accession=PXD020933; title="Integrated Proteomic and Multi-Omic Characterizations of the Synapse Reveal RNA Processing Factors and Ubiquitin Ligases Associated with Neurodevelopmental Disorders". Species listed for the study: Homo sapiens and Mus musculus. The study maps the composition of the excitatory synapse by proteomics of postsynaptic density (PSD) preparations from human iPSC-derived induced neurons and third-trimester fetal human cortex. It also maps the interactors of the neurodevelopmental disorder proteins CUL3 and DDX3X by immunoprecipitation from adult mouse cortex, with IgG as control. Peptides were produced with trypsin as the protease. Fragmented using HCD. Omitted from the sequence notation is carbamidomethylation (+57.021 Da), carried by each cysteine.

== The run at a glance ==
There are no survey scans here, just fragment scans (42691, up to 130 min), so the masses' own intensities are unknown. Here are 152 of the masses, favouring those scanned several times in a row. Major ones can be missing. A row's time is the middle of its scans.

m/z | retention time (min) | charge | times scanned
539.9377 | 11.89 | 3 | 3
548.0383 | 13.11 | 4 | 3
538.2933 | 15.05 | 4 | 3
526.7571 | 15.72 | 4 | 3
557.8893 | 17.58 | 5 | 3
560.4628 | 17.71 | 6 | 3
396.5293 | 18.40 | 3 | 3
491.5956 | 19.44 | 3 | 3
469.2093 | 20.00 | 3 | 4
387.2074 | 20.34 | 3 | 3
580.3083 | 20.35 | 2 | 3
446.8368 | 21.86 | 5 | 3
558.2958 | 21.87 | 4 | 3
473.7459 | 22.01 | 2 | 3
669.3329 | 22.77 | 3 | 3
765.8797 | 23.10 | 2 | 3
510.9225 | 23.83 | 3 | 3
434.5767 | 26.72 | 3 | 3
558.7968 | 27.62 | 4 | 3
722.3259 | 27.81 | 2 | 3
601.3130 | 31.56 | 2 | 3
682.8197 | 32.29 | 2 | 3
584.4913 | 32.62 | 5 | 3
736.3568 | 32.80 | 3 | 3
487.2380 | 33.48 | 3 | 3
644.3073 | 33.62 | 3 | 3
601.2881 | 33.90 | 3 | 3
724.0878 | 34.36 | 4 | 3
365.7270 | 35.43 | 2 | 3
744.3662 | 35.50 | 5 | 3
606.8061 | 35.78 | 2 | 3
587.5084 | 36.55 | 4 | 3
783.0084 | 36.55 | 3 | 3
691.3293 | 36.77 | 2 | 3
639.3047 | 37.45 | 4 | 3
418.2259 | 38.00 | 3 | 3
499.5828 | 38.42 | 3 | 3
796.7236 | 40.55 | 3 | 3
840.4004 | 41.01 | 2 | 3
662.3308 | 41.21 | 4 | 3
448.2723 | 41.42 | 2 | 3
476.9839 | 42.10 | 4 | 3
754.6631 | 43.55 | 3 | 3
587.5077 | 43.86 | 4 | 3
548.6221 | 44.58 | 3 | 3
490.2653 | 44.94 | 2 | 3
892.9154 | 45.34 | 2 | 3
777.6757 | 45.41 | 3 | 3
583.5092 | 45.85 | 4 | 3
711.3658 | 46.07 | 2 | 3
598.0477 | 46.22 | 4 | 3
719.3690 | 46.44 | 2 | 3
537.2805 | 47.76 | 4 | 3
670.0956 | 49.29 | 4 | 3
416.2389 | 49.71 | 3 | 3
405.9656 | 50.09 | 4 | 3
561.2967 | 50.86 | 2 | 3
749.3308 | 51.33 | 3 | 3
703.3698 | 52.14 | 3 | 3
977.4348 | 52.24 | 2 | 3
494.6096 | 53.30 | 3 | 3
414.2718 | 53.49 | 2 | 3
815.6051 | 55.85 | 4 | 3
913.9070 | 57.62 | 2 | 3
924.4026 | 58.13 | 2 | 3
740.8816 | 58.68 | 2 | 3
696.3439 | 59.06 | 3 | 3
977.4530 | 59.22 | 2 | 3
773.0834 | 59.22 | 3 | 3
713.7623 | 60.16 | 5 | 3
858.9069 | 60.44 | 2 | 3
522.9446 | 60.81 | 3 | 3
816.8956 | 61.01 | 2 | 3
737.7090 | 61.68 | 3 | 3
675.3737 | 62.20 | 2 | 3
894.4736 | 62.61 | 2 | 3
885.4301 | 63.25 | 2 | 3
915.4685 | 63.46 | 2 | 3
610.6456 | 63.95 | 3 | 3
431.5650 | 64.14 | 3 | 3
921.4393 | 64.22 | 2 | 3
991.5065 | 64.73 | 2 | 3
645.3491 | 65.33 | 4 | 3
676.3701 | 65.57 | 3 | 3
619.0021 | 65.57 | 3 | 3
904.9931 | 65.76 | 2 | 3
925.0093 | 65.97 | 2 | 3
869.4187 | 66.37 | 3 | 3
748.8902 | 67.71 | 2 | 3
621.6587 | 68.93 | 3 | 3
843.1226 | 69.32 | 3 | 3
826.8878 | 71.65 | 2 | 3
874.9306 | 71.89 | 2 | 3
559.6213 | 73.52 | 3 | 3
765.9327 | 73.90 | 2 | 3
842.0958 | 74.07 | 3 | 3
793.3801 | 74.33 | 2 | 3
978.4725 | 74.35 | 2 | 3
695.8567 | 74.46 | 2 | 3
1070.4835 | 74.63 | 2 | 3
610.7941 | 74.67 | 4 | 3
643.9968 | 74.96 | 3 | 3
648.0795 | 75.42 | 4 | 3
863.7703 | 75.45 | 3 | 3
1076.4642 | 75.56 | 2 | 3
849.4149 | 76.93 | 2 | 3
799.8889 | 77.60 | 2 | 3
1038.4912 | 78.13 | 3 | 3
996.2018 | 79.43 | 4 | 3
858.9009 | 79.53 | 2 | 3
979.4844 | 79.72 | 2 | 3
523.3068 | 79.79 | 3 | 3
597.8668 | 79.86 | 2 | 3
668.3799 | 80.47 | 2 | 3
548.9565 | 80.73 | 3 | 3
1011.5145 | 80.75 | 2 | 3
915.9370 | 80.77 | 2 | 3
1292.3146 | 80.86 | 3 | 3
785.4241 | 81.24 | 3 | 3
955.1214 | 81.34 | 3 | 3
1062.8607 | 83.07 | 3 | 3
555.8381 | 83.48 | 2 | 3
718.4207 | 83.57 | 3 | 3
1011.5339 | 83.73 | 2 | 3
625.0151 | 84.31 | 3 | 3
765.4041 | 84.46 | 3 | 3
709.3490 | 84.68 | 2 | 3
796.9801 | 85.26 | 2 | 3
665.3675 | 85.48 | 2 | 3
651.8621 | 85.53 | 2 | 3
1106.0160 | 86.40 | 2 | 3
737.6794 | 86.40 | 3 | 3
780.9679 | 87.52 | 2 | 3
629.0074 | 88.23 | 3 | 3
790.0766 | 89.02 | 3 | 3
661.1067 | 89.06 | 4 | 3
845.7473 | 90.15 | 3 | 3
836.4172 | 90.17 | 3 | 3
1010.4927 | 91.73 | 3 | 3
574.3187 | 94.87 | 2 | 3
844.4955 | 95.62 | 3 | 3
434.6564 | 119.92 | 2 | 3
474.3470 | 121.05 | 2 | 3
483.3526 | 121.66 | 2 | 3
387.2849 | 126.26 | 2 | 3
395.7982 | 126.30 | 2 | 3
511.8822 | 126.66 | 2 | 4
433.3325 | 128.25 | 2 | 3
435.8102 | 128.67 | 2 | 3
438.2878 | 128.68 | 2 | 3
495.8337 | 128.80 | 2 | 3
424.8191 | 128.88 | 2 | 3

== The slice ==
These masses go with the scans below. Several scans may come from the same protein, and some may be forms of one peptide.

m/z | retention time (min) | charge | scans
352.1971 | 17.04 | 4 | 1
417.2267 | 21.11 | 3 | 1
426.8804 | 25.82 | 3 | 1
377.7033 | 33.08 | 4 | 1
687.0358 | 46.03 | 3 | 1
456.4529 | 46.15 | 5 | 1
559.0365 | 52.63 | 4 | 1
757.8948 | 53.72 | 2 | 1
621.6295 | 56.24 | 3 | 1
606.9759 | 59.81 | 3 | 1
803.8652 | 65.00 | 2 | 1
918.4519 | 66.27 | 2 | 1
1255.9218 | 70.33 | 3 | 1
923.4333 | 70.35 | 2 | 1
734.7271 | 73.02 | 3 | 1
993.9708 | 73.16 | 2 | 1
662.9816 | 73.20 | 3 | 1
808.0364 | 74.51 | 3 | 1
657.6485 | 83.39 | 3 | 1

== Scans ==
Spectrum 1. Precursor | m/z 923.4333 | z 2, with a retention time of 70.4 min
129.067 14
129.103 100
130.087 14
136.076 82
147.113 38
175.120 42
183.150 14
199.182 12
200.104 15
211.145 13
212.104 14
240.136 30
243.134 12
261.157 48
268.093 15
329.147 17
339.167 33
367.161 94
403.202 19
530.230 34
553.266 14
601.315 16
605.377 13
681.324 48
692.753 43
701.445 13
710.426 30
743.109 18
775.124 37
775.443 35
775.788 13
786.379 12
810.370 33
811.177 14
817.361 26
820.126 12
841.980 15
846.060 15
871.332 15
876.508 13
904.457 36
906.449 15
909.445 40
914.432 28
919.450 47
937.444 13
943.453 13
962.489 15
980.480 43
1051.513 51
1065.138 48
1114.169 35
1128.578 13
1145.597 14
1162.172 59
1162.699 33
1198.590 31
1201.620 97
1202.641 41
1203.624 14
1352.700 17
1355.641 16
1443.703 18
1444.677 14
Peptide: (pyro)-QKYGGMFAAVEGAYENK
Chance of being right: 99%
Peaks accounted for: [(129.103, "y1-H2O"), (136.076, "imm(Y)"), (1051.513, "y10"), (261.157, "y2"), (681.324, "y6"), (980.480, "y9"), (909.445, "y8"), (147.113, "y1"), (810.370, "y7"), (1198.590, "y11"), (240.136, "b2"), (914.432, "parent-H2O^2"), (403.202, "b3"), (130.087, "y1-NH3"), (553.266, "y4"), (937.444, "b9")]

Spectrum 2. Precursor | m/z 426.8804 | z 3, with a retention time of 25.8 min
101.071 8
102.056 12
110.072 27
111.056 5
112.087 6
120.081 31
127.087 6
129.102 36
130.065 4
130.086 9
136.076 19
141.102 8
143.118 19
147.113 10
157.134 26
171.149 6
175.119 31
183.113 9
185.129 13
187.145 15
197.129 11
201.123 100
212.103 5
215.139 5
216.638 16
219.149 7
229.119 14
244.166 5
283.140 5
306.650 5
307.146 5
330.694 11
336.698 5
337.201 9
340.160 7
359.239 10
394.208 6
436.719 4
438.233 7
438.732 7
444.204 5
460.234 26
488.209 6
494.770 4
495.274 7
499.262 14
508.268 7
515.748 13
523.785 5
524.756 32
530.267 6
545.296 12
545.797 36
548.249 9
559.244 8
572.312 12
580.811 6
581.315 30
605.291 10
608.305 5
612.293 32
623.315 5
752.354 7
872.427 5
Peptide: DLGPNAVPAHCK
Chance of being right: 90%
Peaks accounted for: [(201.123, "a2"), (129.102, "y1-H2O"), (612.293, "y5"), (110.072, "imm(H)"), (229.119, "b2"), (147.113, "y1"), (130.086, "y1-NH3"), (340.160, "int. GPNA"), (444.204, "y3"), (306.650, "y5^2"), (307.146, "y2"), (283.140, "int. PNA")]

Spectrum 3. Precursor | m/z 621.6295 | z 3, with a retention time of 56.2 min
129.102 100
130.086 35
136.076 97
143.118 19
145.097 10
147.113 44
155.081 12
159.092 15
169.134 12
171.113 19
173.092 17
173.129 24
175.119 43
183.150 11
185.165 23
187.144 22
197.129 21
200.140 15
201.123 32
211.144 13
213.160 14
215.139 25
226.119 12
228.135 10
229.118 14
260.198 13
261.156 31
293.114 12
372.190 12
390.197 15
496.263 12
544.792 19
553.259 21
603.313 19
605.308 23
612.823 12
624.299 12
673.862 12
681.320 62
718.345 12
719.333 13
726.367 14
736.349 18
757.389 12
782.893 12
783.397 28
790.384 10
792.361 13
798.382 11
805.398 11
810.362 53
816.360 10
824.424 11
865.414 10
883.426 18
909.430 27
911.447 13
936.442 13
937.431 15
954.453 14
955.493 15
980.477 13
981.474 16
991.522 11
Against scan 1, the neutral mass is about 17.01 Da heavier. Shared peaks include scan 1's y1, y2, y4, y6, y7, y8 and y9. Shifted by that mass: that scan's b9 to 954.453.
Peptide: QKYGGMFAAVEGAYENK
Chance of being right: 98%
Peaks accounted for: [(129.102, "y1-H2O"), (136.076, "imm(Y)"), (681.320, "y6"), (810.362, "y7"), (147.113, "y1"), (130.086, "y1-NH3"), (261.156, "y2"), (909.430, "y8"), (553.259, "y4"), (937.431, "b9-NH3"), (390.197, "y3"), (954.453, "b9"), (792.361, "y7-H2O"), (980.477, "y9"), (936.442, "b9-H2O"), (624.299, "y5"), (372.190, "y3-H2O")]

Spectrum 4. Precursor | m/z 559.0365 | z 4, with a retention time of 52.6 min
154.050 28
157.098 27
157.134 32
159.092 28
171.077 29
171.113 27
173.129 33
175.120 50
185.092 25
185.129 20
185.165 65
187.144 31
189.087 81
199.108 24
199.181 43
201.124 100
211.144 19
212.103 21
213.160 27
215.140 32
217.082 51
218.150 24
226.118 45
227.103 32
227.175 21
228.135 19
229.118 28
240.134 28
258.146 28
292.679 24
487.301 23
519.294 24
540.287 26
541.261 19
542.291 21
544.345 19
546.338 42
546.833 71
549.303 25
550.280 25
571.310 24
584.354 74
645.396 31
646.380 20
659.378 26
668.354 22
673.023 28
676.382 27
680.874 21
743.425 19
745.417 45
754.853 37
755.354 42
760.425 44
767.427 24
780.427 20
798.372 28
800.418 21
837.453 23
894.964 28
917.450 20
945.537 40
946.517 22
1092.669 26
Peptide: SEDLDNSIDKTEAGIKELQK
Chance of being right: 90%
Peaks accounted for: [(189.087, "a2"), (217.082, "b2"), (645.396, "y5"), (673.023, "y18^3"), (258.146, "y2-NH3"), (894.964, "y16^2"), (837.453, "y15^2"), (780.427, "y14^2")]

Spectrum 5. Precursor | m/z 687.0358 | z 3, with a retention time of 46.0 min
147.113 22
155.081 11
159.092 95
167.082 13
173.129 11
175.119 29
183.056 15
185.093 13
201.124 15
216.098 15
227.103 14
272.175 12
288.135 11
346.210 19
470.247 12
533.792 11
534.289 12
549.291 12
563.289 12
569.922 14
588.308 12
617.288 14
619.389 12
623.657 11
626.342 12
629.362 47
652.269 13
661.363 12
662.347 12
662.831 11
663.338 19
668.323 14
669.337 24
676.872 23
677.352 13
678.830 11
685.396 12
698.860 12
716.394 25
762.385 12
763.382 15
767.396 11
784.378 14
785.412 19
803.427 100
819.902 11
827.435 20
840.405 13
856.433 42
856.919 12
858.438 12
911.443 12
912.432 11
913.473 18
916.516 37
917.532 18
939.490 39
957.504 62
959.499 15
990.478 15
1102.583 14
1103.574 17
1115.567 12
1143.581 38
Peptide: VIRGEETATWISSPSVAQK
Chance of being right: 90%
Peaks accounted for: [(803.427, "y8"), (159.092, "imm(W)"), (957.504, "b9"), (629.362, "y6"), (939.490, "b9-H2O"), (1143.581, "b10"), (916.516, "y9"), (716.394, "y7"), (147.113, "y1"), (785.412, "b7"), (346.210, "y3"), (201.124, "int. IS"), (1102.583, "y10"), (185.093, "int. SP"), (167.082, "int. SP-H2O"), (470.247, "b9-H2O^2"), (563.289, "b10-H2O^2"), (173.129, "int. IS-CO"), (288.135, "int. TW")]

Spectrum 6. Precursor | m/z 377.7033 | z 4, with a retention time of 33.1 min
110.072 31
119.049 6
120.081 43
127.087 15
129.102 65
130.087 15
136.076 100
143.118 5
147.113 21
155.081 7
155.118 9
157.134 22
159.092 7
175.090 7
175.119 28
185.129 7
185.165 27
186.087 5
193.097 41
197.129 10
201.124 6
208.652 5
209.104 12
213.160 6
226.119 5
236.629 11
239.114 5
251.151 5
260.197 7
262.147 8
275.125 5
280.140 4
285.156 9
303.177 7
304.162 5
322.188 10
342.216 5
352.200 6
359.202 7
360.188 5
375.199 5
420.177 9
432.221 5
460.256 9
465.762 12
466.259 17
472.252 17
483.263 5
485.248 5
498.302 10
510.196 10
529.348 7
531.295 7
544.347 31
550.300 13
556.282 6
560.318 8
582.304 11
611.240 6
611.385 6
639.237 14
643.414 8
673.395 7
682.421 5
Peptide: GYTKNDFAIHTLK
Chance of being right: 90%
Peaks accounted for: [(136.076, "imm(Y)"), (129.102, "y1-H2O"), (120.081, "imm(F)"), (193.097, "a2"), (110.072, "imm(H)"), (147.113, "y1"), (130.087, "y1-NH3"), (498.302, "y4"), (322.188, "int. AIH"), (260.197, "y2"), (611.385, "y5"), (352.200, "int. IHT"), (432.221, "b4-H2O"), (682.421, "y6")]

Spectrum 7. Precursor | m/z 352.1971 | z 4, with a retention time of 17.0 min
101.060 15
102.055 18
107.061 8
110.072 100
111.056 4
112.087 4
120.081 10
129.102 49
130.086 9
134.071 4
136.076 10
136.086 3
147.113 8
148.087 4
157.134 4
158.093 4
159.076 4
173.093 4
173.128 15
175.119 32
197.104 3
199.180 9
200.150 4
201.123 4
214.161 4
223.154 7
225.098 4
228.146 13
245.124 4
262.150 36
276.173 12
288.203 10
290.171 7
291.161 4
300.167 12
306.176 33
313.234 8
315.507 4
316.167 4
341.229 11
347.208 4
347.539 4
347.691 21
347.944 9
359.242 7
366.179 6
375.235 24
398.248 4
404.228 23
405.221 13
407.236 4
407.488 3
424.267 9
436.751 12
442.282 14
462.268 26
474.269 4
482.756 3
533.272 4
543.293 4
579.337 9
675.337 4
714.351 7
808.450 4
Peptide: RALTHIDHSLSR
Chance of being right: 99%
Peaks accounted for: [(110.072, "imm(H)"), (262.150, "y2"), (175.119, "y1"), (462.268, "y4"), (375.235, "y3"), (404.228, "b7^2"), (347.691, "parent-H2O^4"), (173.128, "int. SL-CO"), (442.282, "b4"), (228.146, "b2"), (405.221, "y7-H2O^2"), (300.167, "y5^2"), (341.229, "b3"), (347.944, "parent-NH3^4"), (424.267, "b4-H2O"), (579.337, "b5"), (313.234, "a3"), (714.351, "y6"), (290.171, "b5^2"), (366.179, "int. HID"), (200.150, "a2"), (533.272, "y9^2"), (112.087, "imm(R-NH3)"), (291.161, "y5-H2O^2"), (245.124, "y2-NH3"), (201.123, "int. SL"), (225.098, "int. HS"), (158.093, "y1-NH3"), (315.507, "b8^3"), (482.756, "y8^2"), (197.104, "int. HS-CO")]

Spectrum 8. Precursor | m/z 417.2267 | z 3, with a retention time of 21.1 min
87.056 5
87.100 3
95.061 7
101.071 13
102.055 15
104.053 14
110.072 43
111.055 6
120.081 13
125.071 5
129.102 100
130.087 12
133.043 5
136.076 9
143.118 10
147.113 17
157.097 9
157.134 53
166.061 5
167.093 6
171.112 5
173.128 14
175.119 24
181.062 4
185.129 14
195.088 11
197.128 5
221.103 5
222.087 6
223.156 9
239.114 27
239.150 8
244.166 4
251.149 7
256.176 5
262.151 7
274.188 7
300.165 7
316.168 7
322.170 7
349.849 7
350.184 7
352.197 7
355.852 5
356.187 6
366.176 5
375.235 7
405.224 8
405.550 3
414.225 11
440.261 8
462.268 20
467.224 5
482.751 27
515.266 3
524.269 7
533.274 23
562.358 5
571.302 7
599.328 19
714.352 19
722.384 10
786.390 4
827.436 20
Against scan 7, this peptide measures about 156.10 Da lighter. Recurring here: scan 7's y1, y2, y3, y4, y5^2, y6, y8^2 and y9^2. Moved by the same mass: that scan's b3 to 185.129 (b2 here).
Peptide: ALTHIDHSLSR
Chance of being right: 99%
Peaks accounted for: [(157.134, "a2"), (110.072, "imm(H)"), (482.751, "y8^2"), (175.119, "y1"), (533.274, "y9^2"), (462.268, "y4"), (827.436, "y7"), (714.352, "y6"), (599.328, "y5"), (185.129, "b2"), (414.225, "y7^2"), (405.224, "b4-H2O"), (375.235, "y3"), (524.269, "y9-H2O^2"), (352.197, "int. LTH"), (300.165, "y5^2"), (322.170, "y8^3"), (262.151, "y2"), (356.187, "y9^3 isotope"), (366.176, "int. HID"), (467.224, "int. THID"), (355.852, "y9^3")]

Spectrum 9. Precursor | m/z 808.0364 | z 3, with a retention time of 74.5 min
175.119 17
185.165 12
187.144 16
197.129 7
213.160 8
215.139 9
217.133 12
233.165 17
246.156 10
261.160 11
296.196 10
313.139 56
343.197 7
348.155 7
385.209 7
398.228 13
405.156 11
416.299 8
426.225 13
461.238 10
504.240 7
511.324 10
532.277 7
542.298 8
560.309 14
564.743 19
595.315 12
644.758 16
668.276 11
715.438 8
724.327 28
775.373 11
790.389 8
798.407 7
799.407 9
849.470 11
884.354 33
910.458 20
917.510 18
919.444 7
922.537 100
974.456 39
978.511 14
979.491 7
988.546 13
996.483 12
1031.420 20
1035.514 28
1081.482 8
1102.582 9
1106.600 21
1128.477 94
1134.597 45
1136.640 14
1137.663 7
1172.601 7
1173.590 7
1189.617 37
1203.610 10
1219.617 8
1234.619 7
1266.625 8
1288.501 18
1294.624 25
Peptide: FLADRFVEGVCPFCGYEEAR
Chance of being right: 99%
Peaks accounted for: [(1128.477, "y9"), (1134.597, "b10"), (884.354, "y7"), (1035.514, "b9"), (724.327, "y6"), (1294.624, "b11"), (1106.600, "a10"), (1031.420, "y8"), (564.743, "y9^2"), (1288.501, "y10"), (175.119, "y1"), (233.165, "a2"), (644.758, "y10^2"), (978.511, "b8"), (849.470, "b7"), (405.156, "int. CPF"), (261.160, "b2"), (246.156, "y2"), (1081.482, "y18^2"), (1266.625, "a11"), (504.240, "y4"), (385.209, "int. VEGV")]

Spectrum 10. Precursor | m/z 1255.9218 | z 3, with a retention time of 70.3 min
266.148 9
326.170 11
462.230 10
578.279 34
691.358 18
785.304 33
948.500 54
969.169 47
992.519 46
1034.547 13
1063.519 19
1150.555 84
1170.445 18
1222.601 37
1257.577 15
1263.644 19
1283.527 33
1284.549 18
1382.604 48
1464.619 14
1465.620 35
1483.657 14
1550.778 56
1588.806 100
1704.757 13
Peptide: STDTEHNPCGAIVTGYTDQQPDIISN(deam)GSILSNETK via the M+2 peak
Chance of being right: 90%
Peaks accounted for: [(1588.806, "y15"), (1150.555, "y11"), (948.500, "y9"), (1382.604, "b13"), (1465.620, "b14-H2O"), (578.279, "y5"), (1283.527, "b12"), (785.304, "b7"), (1263.644, "y12"), (1063.519, "y10"), (691.358, "y6"), (1170.445, "b11"), (1483.657, "b14"), (326.170, "int. PDI")]

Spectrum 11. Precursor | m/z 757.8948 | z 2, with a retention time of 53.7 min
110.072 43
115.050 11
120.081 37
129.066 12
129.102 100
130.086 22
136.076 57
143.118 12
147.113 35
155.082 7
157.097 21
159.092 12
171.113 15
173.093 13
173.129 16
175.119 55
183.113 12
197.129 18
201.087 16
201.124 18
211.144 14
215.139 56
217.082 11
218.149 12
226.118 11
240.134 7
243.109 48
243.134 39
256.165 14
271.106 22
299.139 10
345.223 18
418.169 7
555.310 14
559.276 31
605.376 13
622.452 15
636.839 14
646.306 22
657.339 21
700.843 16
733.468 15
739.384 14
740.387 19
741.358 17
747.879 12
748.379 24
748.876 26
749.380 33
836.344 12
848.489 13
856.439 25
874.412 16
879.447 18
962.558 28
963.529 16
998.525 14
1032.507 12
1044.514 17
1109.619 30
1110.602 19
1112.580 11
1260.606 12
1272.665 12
Peptide: GGQYFNDKFIGLR
Chance of being right: 99%
Peaks accounted for: [(136.076, "imm(Y)"), (175.119, "y1"), (243.109, "b3"), (120.081, "imm(F)"), (749.380, "parent-NH3^2"), (1109.619, "y9"), (748.876, "parent-H2O^2"), (345.223, "y3"), (733.468, "y6"), (636.839, "y10^2"), (555.310, "y9^2"), (605.376, "y5"), (848.489, "y7"), (1272.665, "y10"), (115.050, "b2")]

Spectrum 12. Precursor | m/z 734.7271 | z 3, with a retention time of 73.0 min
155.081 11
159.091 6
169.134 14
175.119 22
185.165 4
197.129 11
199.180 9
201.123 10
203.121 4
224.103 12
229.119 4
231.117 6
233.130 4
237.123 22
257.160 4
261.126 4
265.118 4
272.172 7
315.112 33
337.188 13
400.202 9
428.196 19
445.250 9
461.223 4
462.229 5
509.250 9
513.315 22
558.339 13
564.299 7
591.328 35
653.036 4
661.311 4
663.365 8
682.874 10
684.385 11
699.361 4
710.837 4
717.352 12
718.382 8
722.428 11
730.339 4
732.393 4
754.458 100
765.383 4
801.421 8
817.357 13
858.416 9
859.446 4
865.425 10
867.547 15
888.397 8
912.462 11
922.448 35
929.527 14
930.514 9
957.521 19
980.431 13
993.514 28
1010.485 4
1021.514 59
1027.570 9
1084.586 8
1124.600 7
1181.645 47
Peptide: M(ox)RLFVSDGVPGCLPVLAAAGR
Chance of being right: 99%
Peaks accounted for: [(754.458, "y8"), (1021.514, "b9"), (1181.645, "y12"), (591.328, "y12^2"), (922.448, "b8"), (315.112, "int. PGC"), (993.514, "a9"), (175.119, "y1"), (428.196, "int. PGCL"), (957.521, "b9-CH4SO"), (867.547, "y9"), (169.134, "int. VP-CO"), (558.339, "y6"), (155.081, "int. PG"), (197.129, "int. VP"), (865.425, "b7"), (400.202, "b3-NH3"), (445.250, "y5"), (1027.570, "y10"), (1084.586, "y11"), (663.365, "b5"), (801.421, "b7-CH4SO"), (564.299, "b4"), (732.393, "b6-H2O")]

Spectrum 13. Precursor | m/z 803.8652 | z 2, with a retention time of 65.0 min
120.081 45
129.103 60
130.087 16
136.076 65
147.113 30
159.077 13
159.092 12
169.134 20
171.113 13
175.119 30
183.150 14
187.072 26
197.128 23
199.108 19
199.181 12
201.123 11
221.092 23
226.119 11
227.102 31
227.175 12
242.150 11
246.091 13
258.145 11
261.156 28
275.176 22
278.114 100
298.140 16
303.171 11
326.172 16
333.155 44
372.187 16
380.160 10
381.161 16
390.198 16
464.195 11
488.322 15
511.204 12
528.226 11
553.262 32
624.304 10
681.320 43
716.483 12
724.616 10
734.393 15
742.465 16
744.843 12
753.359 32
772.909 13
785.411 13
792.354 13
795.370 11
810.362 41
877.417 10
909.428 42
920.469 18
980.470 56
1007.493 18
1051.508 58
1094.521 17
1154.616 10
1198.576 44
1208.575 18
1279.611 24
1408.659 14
Against scan 3, the neutral mass is about 256.15 Da lighter. Recurring here: scan 3's y2, y3, y4, y5, y6, y7, y8 and y9.
Peptide: YGGMFAAVEGAYENK
Chance of being right: 99%
Peaks accounted for: [(278.114, "b3"), (136.076, "imm(Y)"), (129.103, "y1-H2O"), (1051.508, "y10"), (980.470, "y9"), (120.081, "imm(F)"), (1198.576, "y11"), (681.320, "y6"), (909.428, "y8"), (810.362, "y7"), (553.262, "y4"), (147.113, "y1"), (261.156, "y2"), (187.072, "int. EG"), (221.092, "b2"), (390.198, "y3"), (372.187, "y3-H2O"), (130.087, "y1-NH3"), (159.077, "int. EG-CO"), (246.091, "int. GGM"), (171.113, "int. AV"), (792.354, "y7-H2O"), (242.150, "int. AAV"), (624.304, "y5")]
Probably co-isolated: VPEANSSWMDTVIR [z=2] - y1 175.119, b2 197.128, b3 326.172, y4 488.322, y7 920.469, y8 1007.493, y10 1208.575, y11 1279.611, y12 1408.659

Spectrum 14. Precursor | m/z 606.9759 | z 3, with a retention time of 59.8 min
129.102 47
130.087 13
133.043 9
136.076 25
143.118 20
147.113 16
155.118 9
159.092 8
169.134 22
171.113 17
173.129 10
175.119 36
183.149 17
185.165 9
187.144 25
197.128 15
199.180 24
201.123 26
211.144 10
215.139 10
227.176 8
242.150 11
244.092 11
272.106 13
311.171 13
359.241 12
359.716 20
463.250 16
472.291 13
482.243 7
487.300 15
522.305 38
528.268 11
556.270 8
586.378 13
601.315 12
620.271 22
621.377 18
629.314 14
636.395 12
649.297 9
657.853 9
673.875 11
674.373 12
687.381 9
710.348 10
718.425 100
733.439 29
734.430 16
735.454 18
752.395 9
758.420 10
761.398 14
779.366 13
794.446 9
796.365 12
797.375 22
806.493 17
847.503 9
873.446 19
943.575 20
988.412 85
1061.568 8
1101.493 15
Peptide: RAWNTEDDLPVYLAR
Chance of being right: 99%
Peaks accounted for: [(718.425, "y6"), (988.412, "b8"), (522.305, "y4"), (175.119, "y1"), (136.076, "imm(Y)"), (359.716, "y6^2"), (621.377, "y5"), (1101.493, "b9"), (629.314, "b5"), (359.241, "y3"), (528.268, "b4"), (159.092, "imm(W)"), (1061.568, "y9")]

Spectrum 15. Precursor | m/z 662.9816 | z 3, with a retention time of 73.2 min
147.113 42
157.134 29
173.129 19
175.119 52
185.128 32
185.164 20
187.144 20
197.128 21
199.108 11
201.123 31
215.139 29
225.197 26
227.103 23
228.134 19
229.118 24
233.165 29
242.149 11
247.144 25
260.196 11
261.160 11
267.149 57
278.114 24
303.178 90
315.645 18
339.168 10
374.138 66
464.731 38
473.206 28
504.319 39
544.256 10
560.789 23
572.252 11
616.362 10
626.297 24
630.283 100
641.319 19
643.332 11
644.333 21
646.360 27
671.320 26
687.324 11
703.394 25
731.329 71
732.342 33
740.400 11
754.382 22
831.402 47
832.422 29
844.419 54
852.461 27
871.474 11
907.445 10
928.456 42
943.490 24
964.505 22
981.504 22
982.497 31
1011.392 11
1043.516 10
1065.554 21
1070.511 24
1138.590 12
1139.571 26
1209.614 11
Peptide: FFGGYVPEM(ox)VLTPDDQR
Chance of being right: 99%
Peaks accounted for: [(630.283, "y5"), (303.178, "y2"), (731.329, "y6"), (374.138, "int. PEM(ox)"), (267.149, "a2"), (844.419, "y7"), (175.119, "y1"), (473.206, "int. VPEM(ox)"), (671.320, "b6"), (278.114, "int. GGY"), (943.490, "y8"), (315.645, "y5^2"), (572.252, "b5"), (544.256, "a5")]

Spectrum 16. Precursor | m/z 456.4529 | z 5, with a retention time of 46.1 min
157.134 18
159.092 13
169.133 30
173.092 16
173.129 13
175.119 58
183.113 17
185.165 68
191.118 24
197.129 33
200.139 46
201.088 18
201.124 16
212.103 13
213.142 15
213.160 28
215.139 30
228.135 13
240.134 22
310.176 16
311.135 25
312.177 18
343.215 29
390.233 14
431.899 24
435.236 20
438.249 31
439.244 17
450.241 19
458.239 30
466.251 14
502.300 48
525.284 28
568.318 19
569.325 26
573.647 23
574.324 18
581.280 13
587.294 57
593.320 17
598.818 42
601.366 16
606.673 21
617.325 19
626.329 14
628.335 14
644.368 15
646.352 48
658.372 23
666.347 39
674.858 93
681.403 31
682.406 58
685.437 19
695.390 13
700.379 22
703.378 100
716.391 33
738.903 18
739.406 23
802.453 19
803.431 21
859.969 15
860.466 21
Peptide: FAELVLEKPLDREQQAVHR
Chance of being right: 99%
Peaks accounted for: [(674.858, "y11^2"), (175.119, "y1"), (666.347, "y11-NH3^2"), (191.118, "a2"), (573.647, "y14^3"), (739.406, "y12^2 isotope"), (803.431, "y13^2"), (860.466, "y14^2 isotope"), (606.673, "y15^3"), (450.241, "y11^3"), (617.325, "y10-H2O^2"), (738.903, "y12^2"), (312.177, "y2"), (593.320, "y5-NH3"), (859.969, "y14^2"), (644.368, "y16^3"), (626.329, "y10^2")]

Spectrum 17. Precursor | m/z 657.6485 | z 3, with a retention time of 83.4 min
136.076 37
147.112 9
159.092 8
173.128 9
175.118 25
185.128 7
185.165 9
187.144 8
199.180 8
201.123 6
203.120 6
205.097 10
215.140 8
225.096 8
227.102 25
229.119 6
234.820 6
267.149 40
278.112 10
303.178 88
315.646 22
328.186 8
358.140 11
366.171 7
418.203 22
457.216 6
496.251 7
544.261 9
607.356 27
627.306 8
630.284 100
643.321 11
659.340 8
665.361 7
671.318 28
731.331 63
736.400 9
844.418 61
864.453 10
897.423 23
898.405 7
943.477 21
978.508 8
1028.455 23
Against scan 15, this peptide measures about 16.00 Da lighter. Shared peaks include scan 15's b6, y1, y2, y5, y5^2, y6, y7 and y8.
Peptide: FFGGYVPEMVLTPDDQR
Chance of being right: 99%
Peaks accounted for: [(630.284, "y5"), (303.178, "y2"), (731.331, "y6"), (844.418, "y7"), (267.149, "a2"), (136.076, "imm(Y)"), (671.318, "b6"), (227.102, "int. PE"), (175.118, "y1"), (1028.455, "b9"), (897.423, "b8"), (315.646, "y5^2"), (418.203, "y3"), (943.477, "y8"), (358.140, "int. PEM"), (643.321, "a6"), (278.112, "int. GGY"), (205.097, "int. FG"), (187.144, "int. LT-CO"), (215.140, "int. LT"), (366.171, "y6^2")]

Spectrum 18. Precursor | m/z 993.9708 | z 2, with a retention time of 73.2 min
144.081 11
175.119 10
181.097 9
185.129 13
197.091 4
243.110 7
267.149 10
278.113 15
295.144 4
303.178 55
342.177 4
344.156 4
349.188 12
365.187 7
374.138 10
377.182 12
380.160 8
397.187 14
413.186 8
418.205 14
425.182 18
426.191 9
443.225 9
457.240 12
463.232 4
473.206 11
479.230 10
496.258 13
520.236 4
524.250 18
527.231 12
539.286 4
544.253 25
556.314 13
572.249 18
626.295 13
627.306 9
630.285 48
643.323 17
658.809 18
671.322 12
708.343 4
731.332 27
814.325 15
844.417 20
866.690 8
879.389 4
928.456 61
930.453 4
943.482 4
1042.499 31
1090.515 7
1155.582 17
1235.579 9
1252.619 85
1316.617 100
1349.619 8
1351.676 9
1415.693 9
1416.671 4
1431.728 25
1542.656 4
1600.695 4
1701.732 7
Same neutral mass as scan 15, in a different charge state and at about the same time. Shared peaks include that scan's b5, b6, y1, y2, y5, y6, y7 and y8.
Peptide: FFGGYVPEM(ox)VLTPDDQR
Chance of being right: 99%
Peaks accounted for: [(1316.617, "y11"), (1252.619, "y11-CH4SO"), (303.178, "y2"), (630.285, "y5"), (731.332, "y6"), (544.253, "a5"), (844.417, "y7"), (425.182, "int. FGGY"), (658.809, "y11^2"), (572.249, "b5"), (643.323, "a6"), (278.113, "int. GGY"), (418.205, "y3"), (671.322, "b6"), (377.182, "int. GGYV"), (473.206, "int. VPEM(ox)"), (374.138, "int. PEM(ox)"), (175.119, "y1"), (267.149, "a2"), (1415.693, "y12"), (1090.515, "y9"), (295.144, "b2"), (943.482, "y8"), (708.343, "y12^2")]

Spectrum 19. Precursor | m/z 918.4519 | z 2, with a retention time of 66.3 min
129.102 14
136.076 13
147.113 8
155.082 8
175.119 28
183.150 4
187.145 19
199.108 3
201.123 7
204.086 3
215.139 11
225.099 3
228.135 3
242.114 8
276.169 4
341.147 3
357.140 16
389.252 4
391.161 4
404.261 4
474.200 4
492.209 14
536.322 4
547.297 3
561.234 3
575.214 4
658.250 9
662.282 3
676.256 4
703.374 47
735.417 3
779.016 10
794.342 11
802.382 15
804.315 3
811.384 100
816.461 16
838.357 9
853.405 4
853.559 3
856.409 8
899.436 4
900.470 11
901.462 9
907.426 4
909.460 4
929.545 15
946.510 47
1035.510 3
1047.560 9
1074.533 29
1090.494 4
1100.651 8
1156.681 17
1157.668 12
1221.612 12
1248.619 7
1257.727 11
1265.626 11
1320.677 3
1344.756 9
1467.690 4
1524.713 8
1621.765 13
Peptide: TLPGSDW(diox)TPNAQFITR
Chance of being right: 90%
Peaks accounted for: [(811.384, "y14^2"), (946.510, "y8"), (175.119, "y1"), (187.145, "a2"), (357.140, "int. PGSD"), (802.382, "y14-H2O^2"), (1621.765, "y14"), (1265.626, "y10"), (215.139, "b2"), (1047.560, "y9"), (1524.713, "y13"), (155.082, "int. PG"), (242.114, "int. PGS"), (536.322, "y4"), (389.252, "y3"), (676.256, "int. PGSDW(diox)T"), (575.214, "int. PGSDW(diox)"), (1467.690, "y12"), (276.169, "y2"), (735.417, "y6"), (199.108, "int. TP")]

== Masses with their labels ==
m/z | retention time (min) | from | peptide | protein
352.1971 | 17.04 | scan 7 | RALTHIDHSLSR | MARS1
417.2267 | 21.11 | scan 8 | ALTHIDHSLSR | MARS1
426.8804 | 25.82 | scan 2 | DLGPNAVPAHCK | PCDH10
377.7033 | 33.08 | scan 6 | GYTKNDFAIHTLK | ITFG1
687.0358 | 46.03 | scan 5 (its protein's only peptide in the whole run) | VIRGEETATWISSPSVAQK | PDE10A (rests on one peptide)
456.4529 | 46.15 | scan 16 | FAELVLEKPLDREQQAVHR | PCDH10
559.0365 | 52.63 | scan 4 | SEDLDNSIDKTEAGIKELQK | SMC3
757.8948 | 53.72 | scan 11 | GGQYFNDKFIGLR | SV2A
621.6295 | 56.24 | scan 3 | QKYGGMFAAVEGAYENK | CRMP1 (or a close relative)
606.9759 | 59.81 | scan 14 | RAWNTEDDLPVYLAR | CRMP1 (or a close relative)
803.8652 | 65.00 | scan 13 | YGGMFAAVEGAYENK | CRMP1 (or a close relative)
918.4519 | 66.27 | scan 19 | TLPGSDW(diox)TPNAQFITR | MARS1
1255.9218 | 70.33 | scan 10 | STDTEHNPCGAIVTGYTDQQPDIISN(deam)GSILSNETK via the M+2 peak | PCDH10
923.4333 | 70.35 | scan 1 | (pyro)-QKYGGMFAAVEGAYENK | CRMP1 (or a close relative)
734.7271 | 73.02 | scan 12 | M(ox)RLFVSDGVPGCLPVLAAAGR | MARS1
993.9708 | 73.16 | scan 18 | FFGGYVPEM(ox)VLTPDDQR | MARS1
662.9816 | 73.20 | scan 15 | FFGGYVPEM(ox)VLTPDDQR | MARS1
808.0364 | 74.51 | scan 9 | FLADRFVEGVCPFCGYEEAR | MARS1
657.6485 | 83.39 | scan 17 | FFGGYVPEMVLTPDDQR | MARS1

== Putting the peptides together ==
- Scans 1, 3, 13 and 14: 3 peptides of Isoform LCRMP-1 of Dihydropyrimidinase-related protein 1 (CRMP1, Q14194-2). These scans cover residues 6-20 and 30-46 of its 686 residues. Each could also come from a close relative.
- Scans 2, 10 and 16: 3 peptides of Protocadherin-10 (PCDH10, Q9P2E7). These scans cover residues 180-198, 332-343 and 845-879 of its 1040 residues.
- Scans 7, 8, 9, 12, 15, 17, 18 and 19: 6 peptides of Methionine--tRNA ligase, cytoplasmic (MARS1, P56192). These scans cover residues 1-21, 119-130, 395-414, 468-483 and 664-680 of its 900 residues.